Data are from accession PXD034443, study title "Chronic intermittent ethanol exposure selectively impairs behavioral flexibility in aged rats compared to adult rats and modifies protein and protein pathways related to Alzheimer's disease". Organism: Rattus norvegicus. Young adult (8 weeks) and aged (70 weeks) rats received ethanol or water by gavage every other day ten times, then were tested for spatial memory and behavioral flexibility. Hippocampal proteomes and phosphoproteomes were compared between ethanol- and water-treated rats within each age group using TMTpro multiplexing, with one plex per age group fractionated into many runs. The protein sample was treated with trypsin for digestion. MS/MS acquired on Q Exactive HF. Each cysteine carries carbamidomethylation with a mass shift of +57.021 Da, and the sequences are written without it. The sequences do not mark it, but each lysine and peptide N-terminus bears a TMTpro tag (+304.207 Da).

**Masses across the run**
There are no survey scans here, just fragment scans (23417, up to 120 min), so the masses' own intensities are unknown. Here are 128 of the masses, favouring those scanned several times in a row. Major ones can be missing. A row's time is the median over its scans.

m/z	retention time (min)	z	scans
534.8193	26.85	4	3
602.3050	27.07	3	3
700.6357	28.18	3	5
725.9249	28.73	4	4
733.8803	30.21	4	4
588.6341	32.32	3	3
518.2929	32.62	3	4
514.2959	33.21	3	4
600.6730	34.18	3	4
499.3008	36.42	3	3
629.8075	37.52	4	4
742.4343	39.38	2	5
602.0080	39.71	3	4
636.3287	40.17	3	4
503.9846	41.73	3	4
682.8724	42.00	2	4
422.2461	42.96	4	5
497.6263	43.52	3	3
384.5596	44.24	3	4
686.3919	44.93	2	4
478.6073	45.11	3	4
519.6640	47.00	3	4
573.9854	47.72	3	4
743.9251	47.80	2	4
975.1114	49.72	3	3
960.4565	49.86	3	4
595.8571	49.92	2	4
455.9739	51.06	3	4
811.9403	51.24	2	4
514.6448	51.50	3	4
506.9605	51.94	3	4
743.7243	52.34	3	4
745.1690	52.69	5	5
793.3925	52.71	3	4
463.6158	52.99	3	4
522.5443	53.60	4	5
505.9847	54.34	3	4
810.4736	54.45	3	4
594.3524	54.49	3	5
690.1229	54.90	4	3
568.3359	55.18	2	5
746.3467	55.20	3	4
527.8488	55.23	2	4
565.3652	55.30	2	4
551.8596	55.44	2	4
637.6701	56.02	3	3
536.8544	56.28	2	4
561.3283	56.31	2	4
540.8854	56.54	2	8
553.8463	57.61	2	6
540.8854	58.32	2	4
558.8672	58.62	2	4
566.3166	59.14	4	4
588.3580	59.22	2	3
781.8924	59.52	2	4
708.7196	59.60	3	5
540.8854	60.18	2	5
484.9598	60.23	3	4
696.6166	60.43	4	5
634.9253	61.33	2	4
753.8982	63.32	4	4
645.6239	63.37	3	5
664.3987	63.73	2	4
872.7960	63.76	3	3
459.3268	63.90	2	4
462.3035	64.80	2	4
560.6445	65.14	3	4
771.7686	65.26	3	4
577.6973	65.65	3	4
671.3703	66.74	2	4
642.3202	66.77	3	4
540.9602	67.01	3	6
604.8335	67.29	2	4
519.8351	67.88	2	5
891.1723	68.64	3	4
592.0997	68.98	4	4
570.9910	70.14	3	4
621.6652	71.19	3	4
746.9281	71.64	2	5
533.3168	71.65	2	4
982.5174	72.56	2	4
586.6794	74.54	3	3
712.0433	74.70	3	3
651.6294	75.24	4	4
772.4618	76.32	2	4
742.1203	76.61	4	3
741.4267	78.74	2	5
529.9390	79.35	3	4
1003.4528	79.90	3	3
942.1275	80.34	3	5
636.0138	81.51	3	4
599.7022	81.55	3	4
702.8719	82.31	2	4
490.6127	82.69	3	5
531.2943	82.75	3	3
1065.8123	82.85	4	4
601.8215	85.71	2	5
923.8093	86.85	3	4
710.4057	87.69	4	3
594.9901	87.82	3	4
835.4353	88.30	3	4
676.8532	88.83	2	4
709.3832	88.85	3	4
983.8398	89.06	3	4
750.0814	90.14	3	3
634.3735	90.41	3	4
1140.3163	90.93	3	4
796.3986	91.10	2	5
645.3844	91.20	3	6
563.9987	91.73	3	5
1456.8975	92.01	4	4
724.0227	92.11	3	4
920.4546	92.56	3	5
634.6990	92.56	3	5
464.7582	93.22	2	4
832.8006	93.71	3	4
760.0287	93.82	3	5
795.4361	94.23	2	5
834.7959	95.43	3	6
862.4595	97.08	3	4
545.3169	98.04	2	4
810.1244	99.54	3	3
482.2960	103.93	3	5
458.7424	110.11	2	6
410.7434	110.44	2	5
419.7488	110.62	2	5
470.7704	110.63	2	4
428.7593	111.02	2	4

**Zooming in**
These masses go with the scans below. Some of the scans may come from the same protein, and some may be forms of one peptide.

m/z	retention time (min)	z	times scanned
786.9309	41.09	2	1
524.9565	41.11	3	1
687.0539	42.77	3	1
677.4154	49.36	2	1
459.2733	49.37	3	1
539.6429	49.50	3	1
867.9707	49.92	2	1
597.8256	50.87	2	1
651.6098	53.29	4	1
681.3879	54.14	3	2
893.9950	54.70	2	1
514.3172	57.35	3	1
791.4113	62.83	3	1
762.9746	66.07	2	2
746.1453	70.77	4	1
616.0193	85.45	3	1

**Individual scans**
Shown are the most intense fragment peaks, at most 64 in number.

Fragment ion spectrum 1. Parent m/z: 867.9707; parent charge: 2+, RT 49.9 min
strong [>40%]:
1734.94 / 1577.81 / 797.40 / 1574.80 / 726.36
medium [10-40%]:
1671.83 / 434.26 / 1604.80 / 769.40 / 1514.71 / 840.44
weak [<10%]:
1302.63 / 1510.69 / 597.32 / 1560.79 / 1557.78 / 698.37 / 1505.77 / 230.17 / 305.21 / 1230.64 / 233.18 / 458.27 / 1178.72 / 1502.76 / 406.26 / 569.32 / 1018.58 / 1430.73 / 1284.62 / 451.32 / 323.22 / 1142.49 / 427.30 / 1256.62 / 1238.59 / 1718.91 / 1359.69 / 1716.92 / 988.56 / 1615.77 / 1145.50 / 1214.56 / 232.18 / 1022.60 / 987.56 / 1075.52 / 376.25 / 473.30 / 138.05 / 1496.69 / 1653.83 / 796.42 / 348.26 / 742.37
Peaks accounted for: nothing assigned
Likeliest peptide: no confident match

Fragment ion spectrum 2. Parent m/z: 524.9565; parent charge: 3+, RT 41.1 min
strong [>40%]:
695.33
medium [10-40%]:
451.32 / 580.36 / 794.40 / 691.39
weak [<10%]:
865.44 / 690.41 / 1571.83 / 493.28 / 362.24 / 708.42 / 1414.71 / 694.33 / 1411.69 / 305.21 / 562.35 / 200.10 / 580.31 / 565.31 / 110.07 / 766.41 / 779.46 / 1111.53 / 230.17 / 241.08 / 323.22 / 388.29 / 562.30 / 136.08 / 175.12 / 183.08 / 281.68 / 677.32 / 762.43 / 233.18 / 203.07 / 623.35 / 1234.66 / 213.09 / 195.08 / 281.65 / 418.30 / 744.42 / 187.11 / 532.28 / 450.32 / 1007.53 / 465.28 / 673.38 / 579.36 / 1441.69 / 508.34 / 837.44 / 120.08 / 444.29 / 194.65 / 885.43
Peaks accounted for: 451.32 [y1+ +K]; 580.36 [y2+ +E]; 708.42 [y3+ +Q]; 779.46 [y4+ +A]; 362.24 [b1+ +G]; 493.28 [b2+ +M]; 580.31 [b3+ +S]; 695.33 [b4+ +D]; 794.40 [b5+ +V]; 865.44 [b6+ +A]; 562.35 [y2-H2O+]; 281.68 [y2-H2O++]; 690.41 [y3-H2O+]; 691.39 [y3-NH3+]; 762.43 [y4-NH3+]; 532.28 [y7-NH3++]; 562.30 [b3-H2O+]; 677.32 [b4-H2O+]; 465.28 [a2+]; 766.41 [a5+]; 837.44 [a6+]; 200.10 [int. AQ]; 203.07 [int. SD]; 305.21 [intact tag]
Likeliest peptide: GMSDVAQEK
Match confidence: confident, 99%
Source protein: Protein flightless-1 homolog (Flii, Q5RKI5)

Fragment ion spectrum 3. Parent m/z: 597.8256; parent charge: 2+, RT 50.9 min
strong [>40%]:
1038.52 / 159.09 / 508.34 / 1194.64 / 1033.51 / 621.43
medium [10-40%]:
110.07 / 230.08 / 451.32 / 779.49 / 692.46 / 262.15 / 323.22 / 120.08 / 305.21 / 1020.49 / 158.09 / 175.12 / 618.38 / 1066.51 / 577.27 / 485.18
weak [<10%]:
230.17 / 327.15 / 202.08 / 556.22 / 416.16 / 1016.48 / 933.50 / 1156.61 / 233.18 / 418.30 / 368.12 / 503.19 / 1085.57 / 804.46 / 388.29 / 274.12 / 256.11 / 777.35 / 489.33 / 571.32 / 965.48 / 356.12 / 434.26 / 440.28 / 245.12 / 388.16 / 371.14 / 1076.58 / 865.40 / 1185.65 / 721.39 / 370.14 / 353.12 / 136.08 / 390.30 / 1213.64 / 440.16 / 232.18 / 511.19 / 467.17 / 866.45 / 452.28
Peaks accounted for: 175.12 [y1+ +R]; 262.15 [y2+ +S]; 577.27 [y4+ +WE]; 777.35 [y6+ +AE]; 418.30 [b1+ +L]; 489.33 [b2+ +A]; 618.38 [b3+ +E]; 804.46 [b4+ +W]; 933.50 [b5+ +E]; 158.09 [y1-NH3+]; 245.12 [y2-NH3+]; 390.30 [a1+]; 1194.64 [prec+]; 159.09 [imm(W)]; 305.21 [intact tag]
Likeliest peptide: LAEWESR
Match confidence: likely, 80%
Other possibilities: none of these (unlikely, 20%)
Source protein: Cytochrome b-c1 complex subunit 1, mitochondrial (Uqcrc1, Q68FY0), if the peptide is right

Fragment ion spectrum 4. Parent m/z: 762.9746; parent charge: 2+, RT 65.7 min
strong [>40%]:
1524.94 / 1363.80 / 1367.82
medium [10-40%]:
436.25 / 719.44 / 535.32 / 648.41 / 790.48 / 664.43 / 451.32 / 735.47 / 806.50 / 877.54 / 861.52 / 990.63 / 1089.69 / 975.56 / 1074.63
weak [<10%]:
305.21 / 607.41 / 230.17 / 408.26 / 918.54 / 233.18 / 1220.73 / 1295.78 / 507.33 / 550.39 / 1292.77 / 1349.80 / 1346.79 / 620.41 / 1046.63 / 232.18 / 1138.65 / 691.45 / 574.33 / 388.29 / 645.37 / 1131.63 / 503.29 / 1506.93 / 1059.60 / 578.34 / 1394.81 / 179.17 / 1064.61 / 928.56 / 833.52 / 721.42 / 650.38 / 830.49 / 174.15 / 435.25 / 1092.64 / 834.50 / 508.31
Peaks accounted for: 451.32 [y1+ +K]; 550.39 [y2+ +V]; 607.41 [y3+ +G]; 664.43 [y4+ +G]; 735.47 [y5+ +A]; 806.50 [y6+ +A]; 877.54 [y7+ +A]; 990.63 [y8+ +L]; 1089.69 [y9+ +V]; 436.25 [b1+ +M]; 535.32 [b2+ +V]; 648.41 [b3+ +L]; 719.44 [b4+ +A]; 790.48 [b5+ +A]; 861.52 [b6+ +A]; 918.54 [b7+ +G]; 975.56 [b8+ +G]; 1074.63 [b9+ +V]; 408.26 [a1+]; 507.33 [a2+]; 620.41 [a3+]; 691.45 [a4+]; 833.52 [a6+]; 1046.63 [a9+]; 1524.94 [prec+]; 305.21 [intact tag]
Likeliest peptide: MVLAAAGGVK
Match confidence: confident, 99%
Source protein: Cytochrome b-c1 complex subunit 1, mitochondrial (Uqcrc1, Q68FY0)

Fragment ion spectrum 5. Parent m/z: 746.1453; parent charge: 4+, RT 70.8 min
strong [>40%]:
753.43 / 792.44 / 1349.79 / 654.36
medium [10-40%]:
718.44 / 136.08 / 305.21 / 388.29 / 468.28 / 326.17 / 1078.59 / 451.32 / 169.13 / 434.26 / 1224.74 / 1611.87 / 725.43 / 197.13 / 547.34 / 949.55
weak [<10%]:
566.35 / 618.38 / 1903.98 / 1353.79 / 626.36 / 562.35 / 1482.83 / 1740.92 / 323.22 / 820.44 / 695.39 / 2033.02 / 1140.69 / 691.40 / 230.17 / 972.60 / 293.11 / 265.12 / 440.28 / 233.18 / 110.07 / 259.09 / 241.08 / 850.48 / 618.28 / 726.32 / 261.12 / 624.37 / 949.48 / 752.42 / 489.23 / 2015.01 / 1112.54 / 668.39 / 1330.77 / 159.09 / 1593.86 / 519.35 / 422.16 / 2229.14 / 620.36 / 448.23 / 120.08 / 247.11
Peaks accounted for: 451.32 [y1+ +K]; 566.35 [y2+ +D]; 695.39 [y3+ +E]; 792.44 [y4+ +P]; 1224.74 [y5+ +K]; 1353.79 [y6+ +E]; 1482.83 [y7+ +E]; 1611.87 [y8+ +E]; 1740.92 [y9+ +E]; 1903.98 [y10+ +Y]; 2033.02 [y11+ +E]; 2229.14 [y13+ +PV]; 468.28 [b1+ +Y]; 654.36 [b2+ +W]; 753.43 [b3+ +V]; 850.48 [b4+ +P]; 949.55 [b5+ +V]; 1078.59 [b6+ +E]; 668.39 [y6-H2O++]; 1593.86 [y8-H2O+]; 2015.01 [y11-H2O+]; 440.28 [a1+]; 626.36 [a2+]; 725.43 [a3+]; 169.13 [int. VP-CO]; 197.13 [int. VP]; 241.08 [int. EE-H2O]; 259.09 [int. EE]; 265.12 [int. EY-CO]; 293.11 [int. EY]; 326.17 [int. PVE]; 422.16 [int. EYE]; 489.23 [int. PVEY]; 562.35 [int. EK]; 618.28 [int. PVEYE]; 691.40 [int. EEK]; 820.44 [int. EEEK]; 136.08 [imm(Y)]; 159.09 [imm(W)]; 305.21 [intact tag]
Likeliest peptide: YWVPVEYEEEEKPEDK
Match confidence: confident, 99%
Source protein: Protein flightless-1 homolog (Flii, Q5RKI5)

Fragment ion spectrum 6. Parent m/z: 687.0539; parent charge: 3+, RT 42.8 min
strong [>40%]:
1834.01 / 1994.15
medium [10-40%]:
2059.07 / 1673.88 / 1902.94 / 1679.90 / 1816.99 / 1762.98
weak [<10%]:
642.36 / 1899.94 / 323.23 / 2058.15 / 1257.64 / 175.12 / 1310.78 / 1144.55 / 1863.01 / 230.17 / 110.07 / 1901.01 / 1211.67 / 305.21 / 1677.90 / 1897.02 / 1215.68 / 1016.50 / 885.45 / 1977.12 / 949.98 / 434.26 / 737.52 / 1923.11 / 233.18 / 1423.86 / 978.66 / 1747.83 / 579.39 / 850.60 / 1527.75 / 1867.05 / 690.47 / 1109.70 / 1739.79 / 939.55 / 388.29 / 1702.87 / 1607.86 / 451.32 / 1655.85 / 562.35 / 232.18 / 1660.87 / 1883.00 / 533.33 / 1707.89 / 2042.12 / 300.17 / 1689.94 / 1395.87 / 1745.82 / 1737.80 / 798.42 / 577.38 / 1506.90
Peaks accounted for: 175.12 [y1+ +R]; 737.52 [b1+ +K]; 850.60 [b2+ +I]; 978.66 [b3+ +Q]; 1109.70 [b4+ +M]; 1310.78 [b6+ +SN]; 1423.86 [b7+ +L]; 798.42 [y7-CH4SO+]; 885.45 [y8-CH4SO+]; 1016.50 [y9-CH4SO+]; 1144.55 [y10-CH4SO+]; 1257.64 [y11-CH4SO+]; 1506.90 [b8-CH4SO+]; 1395.87 [a7+]; 2058.15 [prec+]; 305.21 [intact tag]
Likeliest peptide: KIQMSNLM[+15.9949]NQAR picked at isotope +1
Match confidence: likely, 75%
Other possibilities: none of these (unlikely, 25%)
Source protein: V-type proton ATPase subunit E 1 (Atp6v1e1, Q6PCU2), if the peptide is right

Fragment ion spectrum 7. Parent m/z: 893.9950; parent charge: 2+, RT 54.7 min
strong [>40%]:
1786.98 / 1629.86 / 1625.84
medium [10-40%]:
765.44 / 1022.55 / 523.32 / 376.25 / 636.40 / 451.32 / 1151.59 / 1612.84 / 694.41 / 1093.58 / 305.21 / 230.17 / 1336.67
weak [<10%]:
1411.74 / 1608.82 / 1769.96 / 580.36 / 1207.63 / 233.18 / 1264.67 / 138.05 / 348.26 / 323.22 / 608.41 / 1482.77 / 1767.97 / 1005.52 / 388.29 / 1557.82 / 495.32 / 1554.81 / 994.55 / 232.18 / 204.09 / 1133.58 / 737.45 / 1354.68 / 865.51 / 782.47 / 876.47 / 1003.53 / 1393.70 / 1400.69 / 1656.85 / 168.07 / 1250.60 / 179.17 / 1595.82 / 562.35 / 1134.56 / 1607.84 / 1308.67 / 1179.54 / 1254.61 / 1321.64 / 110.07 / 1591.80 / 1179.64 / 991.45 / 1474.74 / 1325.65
Peaks accounted for: 451.32 [y1+ +K]; 580.36 [y2+ +E]; 694.41 [y3+ +N]; 1151.59 [y7+]; 1264.67 [y8+ +I]; 1411.74 [y9+ +F]; 376.25 [b1+ +A]; 523.32 [b2+ +F]; 636.40 [b3+ +I]; 765.44 [b4+ +E]; 1022.55 [b6+ +QE]; 1093.58 [b7+ +A]; 1207.63 [b8+ +N]; 1336.67 [b9+ +E]; 562.35 [y2-H2O+]; 1133.58 [y7-H2O+]; 1134.56 [y7-NH3+]; 876.47 [b5-NH3+]; 1005.52 [b6-NH3+]; 348.26 [a1+]; 495.32 [a2+]; 608.41 [a3+]; 737.45 [a4+]; 994.55 [a6+]; 1308.67 [a9+]; 1786.98 [prec+]; 305.21 [intact tag]
Likeliest peptide: AFIEQEANEK
Match confidence: confident, 99%
Source protein: V-type proton ATPase subunit E 1 (Atp6v1e1, Q6PCU2)

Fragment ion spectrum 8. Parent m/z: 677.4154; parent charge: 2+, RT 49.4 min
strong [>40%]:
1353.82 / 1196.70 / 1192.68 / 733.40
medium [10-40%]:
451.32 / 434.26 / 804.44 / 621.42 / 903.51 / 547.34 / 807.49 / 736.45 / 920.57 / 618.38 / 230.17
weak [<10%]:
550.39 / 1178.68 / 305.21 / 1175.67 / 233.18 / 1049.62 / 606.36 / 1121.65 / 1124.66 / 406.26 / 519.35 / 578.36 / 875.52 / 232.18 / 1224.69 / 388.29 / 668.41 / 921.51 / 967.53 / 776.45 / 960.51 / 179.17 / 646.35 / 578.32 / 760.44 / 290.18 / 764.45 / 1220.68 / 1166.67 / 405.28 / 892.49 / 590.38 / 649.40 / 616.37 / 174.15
Peaks accounted for: 451.32 [y1+ +K]; 550.39 [y2+ +V]; 621.42 [y3+ +A]; 736.45 [y4+ +D]; 807.49 [y5+ +A]; 920.57 [y6+ +I]; 434.26 [b1+ +E]; 547.34 [b2+ +I]; 618.38 [b3+ +A]; 733.40 [b4+ +D]; 804.44 [b5+ +A]; 903.51 [b6+ +V]; 406.26 [a1+]; 519.35 [a2+]; 590.38 [a3+]; 776.45 [a5+]; 875.52 [a6+]; 668.41 [prec-H2O++]; 1353.82 [prec+]; 305.21 [intact tag]
Likeliest peptide: EIADAVK
Match confidence: confident, 99%
Source protein: Dihydrolipoamide acetyltransferase component of pyruvate dehydrogenase complex (Pdhx, A0ABK0LDD1)

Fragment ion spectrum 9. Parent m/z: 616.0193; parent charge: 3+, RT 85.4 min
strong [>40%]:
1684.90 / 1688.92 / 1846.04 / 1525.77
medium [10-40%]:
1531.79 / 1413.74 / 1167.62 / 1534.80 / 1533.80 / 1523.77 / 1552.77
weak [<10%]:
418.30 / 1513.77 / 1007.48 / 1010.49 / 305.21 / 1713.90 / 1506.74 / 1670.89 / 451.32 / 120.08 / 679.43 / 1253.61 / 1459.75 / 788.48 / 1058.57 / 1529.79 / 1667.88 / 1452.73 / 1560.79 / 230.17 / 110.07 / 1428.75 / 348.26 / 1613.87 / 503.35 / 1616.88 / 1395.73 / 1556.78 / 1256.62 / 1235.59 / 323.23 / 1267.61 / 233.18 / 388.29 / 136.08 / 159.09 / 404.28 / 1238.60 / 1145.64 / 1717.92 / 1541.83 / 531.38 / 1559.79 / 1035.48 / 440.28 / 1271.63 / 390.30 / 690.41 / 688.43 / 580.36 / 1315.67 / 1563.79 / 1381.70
Peaks accounted for: 451.32 [y1+ +K]; 580.36 [y2+ +E]; 679.43 [y3+ +V]; 1058.57 [y6+ +LE[+21.9819]D]; 1315.67 [y8+ +QE]; 1428.75 [y9+ +I]; 418.30 [b1+ +L]; 531.38 [b2+ +I]; 788.48 [b4+ +QE]; 1167.62 [b7+ +LE[+21.9819]D]; 1395.73 [b9+ +VE]; 390.30 [a1+]; 1846.04 [prec+]; 305.21 [intact tag]
Likeliest peptide: LIQELEDVEK and a sodium ion in place of a proton (+21.982 Da), position not fixed by the fragments
Match confidence: possible, 40%
Other possibilities: none of these (possible, 60%)
Source protein: Beclin-1 (Becn1, Q91XJ1), if the peptide is right

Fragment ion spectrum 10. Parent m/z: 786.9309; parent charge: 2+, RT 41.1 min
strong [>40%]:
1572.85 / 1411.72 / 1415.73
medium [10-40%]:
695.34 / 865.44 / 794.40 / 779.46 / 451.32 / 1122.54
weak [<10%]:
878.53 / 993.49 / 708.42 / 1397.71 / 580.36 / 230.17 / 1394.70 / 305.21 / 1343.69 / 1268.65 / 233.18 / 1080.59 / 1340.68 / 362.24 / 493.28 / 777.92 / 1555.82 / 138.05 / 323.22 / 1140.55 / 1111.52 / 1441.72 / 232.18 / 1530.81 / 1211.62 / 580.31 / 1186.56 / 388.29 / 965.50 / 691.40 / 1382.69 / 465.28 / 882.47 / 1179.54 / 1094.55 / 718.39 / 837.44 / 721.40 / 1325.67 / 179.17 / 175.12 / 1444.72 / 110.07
The same neutral mass as scan 2, at another charge and at about the same time. The peaks in common include scan 2's b3+, b4+, b5+, b6+, y1+, y2+, y3+ and y4+.
Peaks accounted for: 451.32 [y1+ +K]; 580.36 [y2+ +E]; 708.42 [y3+ +Q]; 779.46 [y4+ +A]; 878.53 [y5+ +V]; 1080.59 [y7+ +SD]; 1211.62 [y8+ +M]; 362.24 [b1+ +G]; 493.28 [b2+ +M]; 580.31 [b3+ +S]; 695.34 [b4+ +D]; 794.40 [b5+ +V]; 865.44 [b6+ +A]; 993.49 [b7+ +Q]; 1122.54 [b8+ +E]; 691.40 [y3-NH3+]; 465.28 [a2+]; 837.44 [a6+]; 965.50 [a7+]; 1094.55 [a8+]; 777.92 [prec-H2O++]; 1572.85 [prec+]; 305.21 [intact tag]
Likeliest peptide: GMSDVAQEK
Match confidence: confident, 99%
Source protein: Protein flightless-1 homolog (Flii, Q5RKI5)

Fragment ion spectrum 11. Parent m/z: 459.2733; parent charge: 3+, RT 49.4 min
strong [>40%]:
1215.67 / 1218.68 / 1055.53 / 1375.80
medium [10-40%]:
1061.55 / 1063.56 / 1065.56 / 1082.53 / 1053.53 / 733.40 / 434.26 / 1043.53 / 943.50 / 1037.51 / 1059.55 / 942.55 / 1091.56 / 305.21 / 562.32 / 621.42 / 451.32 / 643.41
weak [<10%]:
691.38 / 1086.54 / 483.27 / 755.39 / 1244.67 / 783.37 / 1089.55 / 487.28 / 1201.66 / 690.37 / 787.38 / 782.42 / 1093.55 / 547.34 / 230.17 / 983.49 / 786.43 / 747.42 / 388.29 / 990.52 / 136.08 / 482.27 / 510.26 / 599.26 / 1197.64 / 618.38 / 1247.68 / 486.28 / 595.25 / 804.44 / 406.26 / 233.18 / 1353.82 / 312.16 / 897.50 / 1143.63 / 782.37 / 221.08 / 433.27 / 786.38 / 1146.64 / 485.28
Peaks accounted for: 451.32 [y1+ +K]; 621.42 [y3+ +AV]; 942.55 [y6+ +IAD[+21.9819]]; 434.26 [b1+ +E]; 547.34 [b2+ +I]; 618.38 [b3+ +A]; 755.39 [b4+ +D[+21.9819]]; 406.26 [a1+]; 1375.80 [prec+]; 305.21 [intact tag]
Likeliest peptide: EIADAVK, carrying a sodium ion in place of a proton (+21.982 Da) at an undetermined site
Match confidence: possible, 40%
Other possibilities: none of these (possible, 60%)
Source protein: Dihydrolipoamide acetyltransferase component of pyruvate dehydrogenase complex (Pdhx, A0ABK0LDD1), if the peptide is right

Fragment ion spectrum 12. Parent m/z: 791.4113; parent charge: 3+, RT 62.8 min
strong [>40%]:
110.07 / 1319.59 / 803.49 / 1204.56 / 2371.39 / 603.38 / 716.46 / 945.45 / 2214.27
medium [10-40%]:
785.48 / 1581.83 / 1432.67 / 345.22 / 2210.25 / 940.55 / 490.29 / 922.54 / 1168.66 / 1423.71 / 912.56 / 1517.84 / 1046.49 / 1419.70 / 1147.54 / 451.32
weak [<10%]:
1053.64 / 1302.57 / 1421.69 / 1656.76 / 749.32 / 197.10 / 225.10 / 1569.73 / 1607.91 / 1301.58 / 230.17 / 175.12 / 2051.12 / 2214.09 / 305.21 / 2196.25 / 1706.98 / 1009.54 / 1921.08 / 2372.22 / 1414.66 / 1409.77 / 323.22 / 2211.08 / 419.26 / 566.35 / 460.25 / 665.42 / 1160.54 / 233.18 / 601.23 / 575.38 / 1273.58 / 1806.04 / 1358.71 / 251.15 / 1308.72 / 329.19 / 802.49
Peaks accounted for: 175.12 [y1+ +R]; 345.22 [y3+ +IG]; 460.25 [y4+ +D]; 749.32 [y6+ +CE]; 945.45 [y8+ +PV]; 1046.49 [y9+ +T]; 1147.54 [y10+ +T]; 1204.56 [y11+ +G]; 1319.59 [y12+ +D]; 1432.67 [y13+ +L]; 1569.73 [y14+ +H]; 1656.76 [y15+ +S]; 419.26 [b1+ +N]; 490.29 [b2+ +A]; 603.38 [b3+ +L]; 716.46 [b4+ +I]; 803.49 [b5+ +S]; 940.55 [b6+ +H]; 1053.64 [b7+ +L]; 1168.66 [b8+ +D]; 1301.58 [y12-H2O+]; 1302.57 [y12-NH3+]; 1414.66 [y13-H2O+]; 785.48 [b5-H2O+]; 922.54 [b6-H2O+]; 1308.72 [b10-H2O+]; 1409.77 [b11-H2O+]; 575.38 [a3+]; 912.56 [a6+]; 2372.22 [prec+]; 197.10 [int. SH-CO]; 225.10 [int. SH]; 251.15 [int. HL]; 601.23 [int. PVCED]; 110.07 [imm(H)]; 305.21 [intact tag]
Likeliest peptide: NALISHLDGTTPVCEDIGR
Match confidence: confident, 99%
Source protein: Cytochrome b-c1 complex subunit 1, mitochondrial (Uqcrc1, Q68FY0)

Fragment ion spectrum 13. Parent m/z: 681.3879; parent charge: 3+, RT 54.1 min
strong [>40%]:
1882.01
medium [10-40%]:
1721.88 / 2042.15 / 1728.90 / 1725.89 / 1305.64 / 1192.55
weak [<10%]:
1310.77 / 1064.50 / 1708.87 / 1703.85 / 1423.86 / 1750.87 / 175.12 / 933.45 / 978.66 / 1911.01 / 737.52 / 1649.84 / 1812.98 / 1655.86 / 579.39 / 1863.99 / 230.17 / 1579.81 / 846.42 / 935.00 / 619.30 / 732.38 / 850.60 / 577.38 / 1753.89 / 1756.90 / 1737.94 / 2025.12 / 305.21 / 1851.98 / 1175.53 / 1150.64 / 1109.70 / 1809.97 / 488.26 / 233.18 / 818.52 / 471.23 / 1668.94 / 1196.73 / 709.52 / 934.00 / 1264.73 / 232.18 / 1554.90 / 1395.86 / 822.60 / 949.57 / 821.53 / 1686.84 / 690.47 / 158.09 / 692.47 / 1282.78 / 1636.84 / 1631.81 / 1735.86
Peaks accounted for: 175.12 [y1+ +R]; 488.26 [y4+ +NQA]; 619.30 [y5+ +M]; 732.38 [y6+ +L]; 846.42 [y7+ +N]; 933.45 [y8+ +S]; 1064.50 [y9+ +M]; 1192.55 [y10+ +Q]; 1305.64 [y11+ +I]; 737.52 [b1+ +K]; 850.60 [b2+ +I]; 978.66 [b3+ +Q]; 1109.70 [b4+ +M]; 1196.73 [b5+ +S]; 1310.77 [b6+ +N]; 1423.86 [b7+ +L]; 1554.90 [b8+ +M]; 1668.94 [b9+ +N]; 158.09 [y1-NH3+]; 471.23 [y4-NH3+]; 1175.53 [y10-NH3+]; 709.52 [a1+]; 822.60 [a2+]; 1282.78 [a6+]; 1395.86 [a7+]; 2042.15 [prec+]; 305.21 [intact tag]
Likeliest peptide: KIQMSNLMNQAR
Match confidence: confident, 99%
Source protein: V-type proton ATPase subunit E 1 (Atp6v1e1, Q6PCU2)

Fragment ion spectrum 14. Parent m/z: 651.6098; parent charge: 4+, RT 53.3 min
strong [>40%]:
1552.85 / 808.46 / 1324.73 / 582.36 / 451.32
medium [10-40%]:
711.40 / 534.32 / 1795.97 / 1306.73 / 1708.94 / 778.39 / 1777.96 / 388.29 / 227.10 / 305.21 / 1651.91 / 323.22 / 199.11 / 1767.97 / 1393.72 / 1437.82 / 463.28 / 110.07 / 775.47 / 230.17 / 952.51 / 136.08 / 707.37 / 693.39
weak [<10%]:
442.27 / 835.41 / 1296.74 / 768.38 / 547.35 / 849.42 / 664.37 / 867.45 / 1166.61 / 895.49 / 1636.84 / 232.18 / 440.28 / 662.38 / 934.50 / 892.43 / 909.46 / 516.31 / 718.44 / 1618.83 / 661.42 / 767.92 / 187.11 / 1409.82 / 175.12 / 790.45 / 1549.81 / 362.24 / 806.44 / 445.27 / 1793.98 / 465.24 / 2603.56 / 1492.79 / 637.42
Peaks accounted for: 451.32 [y1+ +K]; 582.36 [y2+ +M]; 711.40 [y3+ +E]; 808.46 [y4+ +P]; 895.49 [y5+ +S]; 952.51 [y6+ +G]; 1166.61 [y8+ +DV]; 362.24 [b1+ +G]; 463.28 [b2+ +T]; 534.32 [b3+ +A]; 778.39 [b5+ +ED]; 835.41 [b6+ +G]; 892.43 [b7+ +G]; 1324.73 [b8+ +K]; 1437.82 [b9+ +L]; 1552.85 [b10+ +D]; 1651.91 [b11+ +V]; 1708.94 [b12+ +G]; 1795.97 [b13+ +S]; 693.39 [y3-H2O+]; 790.45 [y4-H2O+]; 934.50 [y6-H2O+]; 445.27 [b2-H2O+]; 516.31 [b3-H2O+]; 1306.73 [b8-H2O+]; 767.92 [b10-H2O++]; 1777.96 [b13-H2O+]; 1296.74 [a8+]; 1409.82 [a9+]; 1767.97 [a13+]; 199.11 [int. PE-CO]; 227.10 [int. PE]; 547.35 [int. GGK]; 661.42 [int. KLD]; 662.38 [int. DGGK]; 718.44 [int. GKLD]; 305.21 [intact tag]
Likeliest peptide: GTAEDGGKLDVGSPEMK
Match confidence: confident, 99%
Source protein: B-cell receptor-associated protein (Bcap31, A0A0G2JXK2)

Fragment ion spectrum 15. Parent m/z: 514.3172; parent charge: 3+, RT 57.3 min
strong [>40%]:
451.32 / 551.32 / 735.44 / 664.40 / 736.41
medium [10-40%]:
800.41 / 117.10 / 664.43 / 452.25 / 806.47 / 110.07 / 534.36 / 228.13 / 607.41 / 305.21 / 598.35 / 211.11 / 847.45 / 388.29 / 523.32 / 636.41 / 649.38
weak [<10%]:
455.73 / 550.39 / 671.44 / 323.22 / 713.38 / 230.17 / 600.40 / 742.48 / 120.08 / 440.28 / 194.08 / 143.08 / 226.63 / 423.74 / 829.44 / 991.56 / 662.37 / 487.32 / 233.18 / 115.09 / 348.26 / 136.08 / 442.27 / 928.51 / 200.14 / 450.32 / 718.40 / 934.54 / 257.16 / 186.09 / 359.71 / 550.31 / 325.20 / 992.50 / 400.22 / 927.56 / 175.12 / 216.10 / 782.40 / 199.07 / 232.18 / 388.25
Against scan 4, this peptide measures about 16.00 Da heavier. Recurring here: that scan's y1+, y2+, y3+ and y4+. Shifted by that mass: that scan's b1+ to 452.25, b2+ to 551.32, b3+ to 664.40, b4+ to 735.44, b5+ to 806.47.
Peaks accounted for: 451.32 [y1+ +K]; 550.39 [y2+ +V]; 607.41 [y3+ +G]; 664.43 [y4+ +G]; 452.25 [b1+ +M[+15.9949]]; 551.32 [b2+ +V]; 664.40 [b3+ +L]; 735.44 [b4+ +A]; 806.47 [b5+ +A]; 934.54 [b7+ +AG]; 991.56 [b8+ +G]; 487.32 [b2-CH4SO+]; 600.40 [b3-CH4SO+]; 671.44 [b4-CH4SO+]; 742.48 [b5-CH4SO+]; 927.56 [b8-CH4SO+]; 523.32 [a2+]; 636.41 [a3+]; 115.09 [int. AA-CO]; 143.08 [int. AA]; 186.09 [int. AGG]; 305.21 [intact tag]
Likeliest peptide: M[+15.9949]VLAAAGGVK
Match confidence: confident, 99%
Source protein: Cytochrome b-c1 complex subunit 1, mitochondrial (Uqcrc1, Q68FY0)

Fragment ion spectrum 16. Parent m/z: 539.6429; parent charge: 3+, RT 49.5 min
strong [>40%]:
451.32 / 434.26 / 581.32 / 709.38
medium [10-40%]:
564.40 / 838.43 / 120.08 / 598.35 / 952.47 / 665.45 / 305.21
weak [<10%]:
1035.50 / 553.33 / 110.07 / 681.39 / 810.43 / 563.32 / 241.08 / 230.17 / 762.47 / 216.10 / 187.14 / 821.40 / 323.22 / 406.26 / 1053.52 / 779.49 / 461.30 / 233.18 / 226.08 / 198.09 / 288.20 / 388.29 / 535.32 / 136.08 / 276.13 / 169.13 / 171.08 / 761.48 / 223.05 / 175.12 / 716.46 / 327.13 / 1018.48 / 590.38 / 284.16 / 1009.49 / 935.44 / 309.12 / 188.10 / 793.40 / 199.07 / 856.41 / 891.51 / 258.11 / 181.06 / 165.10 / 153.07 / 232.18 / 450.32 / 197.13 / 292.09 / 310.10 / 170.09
Peaks accounted for: 451.32 [y1+ +K]; 564.40 [y2+ +I]; 665.45 [y3+ +T]; 779.49 [y4+ +N]; 434.26 [b1+ +E]; 581.32 [b2+ +F]; 709.38 [b3+ +Q]; 838.43 [b4+ +E]; 952.47 [b5+ +N]; 1053.52 [b6+ +T]; 761.48 [y4-H2O+]; 762.47 [y4-NH3+]; 891.51 [y5-NH3+]; 563.32 [b2-H2O+]; 821.40 [b4-NH3+]; 935.44 [b5-NH3+]; 1035.50 [b6-H2O+]; 406.26 [a1+]; 553.33 [a2+]; 681.39 [a3+]; 810.43 [a4+]; 188.10 [int. NT-CO]; 198.09 [int. NT-H2O]; 216.10 [int. NT]; 258.11 [int. QE]; 276.13 [int. FQ]; 120.08 [imm(F)]; 305.21 [intact tag]
Likeliest peptide: EFQENTIK
Match confidence: confident, 99%
Source protein: Nucleic acid binding protein (A0ABK0KY47)

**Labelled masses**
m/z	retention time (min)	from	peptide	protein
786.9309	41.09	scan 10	GMSDVAQEK	Flii
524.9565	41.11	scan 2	GMSDVAQEK	Flii
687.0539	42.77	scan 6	KIQMSNLM[+15.9949]NQAR picked at isotope +1 (uncertain)	Atp6v1e1, if the peptide is right
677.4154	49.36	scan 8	EIADAVK	Pdhx
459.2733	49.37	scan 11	EIADAVK and a sodium ion in place of a proton (+21.982 Da), position not fixed by the fragments (only a guess)	Pdhx, if the peptide is right
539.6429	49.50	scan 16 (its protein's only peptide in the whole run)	EFQENTIK	Nucleic acid binding protein (A0ABK0KY47) (rests on one peptide)
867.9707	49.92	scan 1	unknown	-
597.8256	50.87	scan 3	LAEWESR (uncertain)	Uqcrc1, if the peptide is right
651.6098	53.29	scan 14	GTAEDGGKLDVGSPEMK	Bcap31
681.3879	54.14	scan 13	KIQMSNLMNQAR	Atp6v1e1
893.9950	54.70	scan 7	AFIEQEANEK	Atp6v1e1
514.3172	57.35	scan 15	M[+15.9949]VLAAAGGVK	Uqcrc1
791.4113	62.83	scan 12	NALISHLDGTTPVCEDIGR	Uqcrc1
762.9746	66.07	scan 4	MVLAAAGGVK	Uqcrc1
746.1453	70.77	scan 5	YWVPVEYEEEEKPEDK	Flii
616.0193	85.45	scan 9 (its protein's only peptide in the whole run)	LIQELEDVEK plus a sodium ion in place of a proton (+21.982 Da), site not determined (only a guess)	Becn1, if the peptide is right (rests on one peptide)

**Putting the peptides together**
- Scans 2, 5 and 10: 2 peptides of Protein flightless-1 homolog (Flii, Q5RKI5). These scans cover residues 448-456 and 940-955 of its 1270 residues.
- Scans 4, 12 and 15: 2 peptides of Cytochrome b-c1 complex subunit 1, mitochondrial (Uqcrc1, Q68FY0). These scans cover residues 229-238 and 397-415 of its 480 residues. Scan 3 may belong here too.
- Scans 7 and 13: 2 peptides of V-type proton ATPase subunit E 1 (Atp6v1e1, Q6PCU2). These scans cover residues 17-26 and 69-80 of its 226 residues. Scan 6 may belong here too.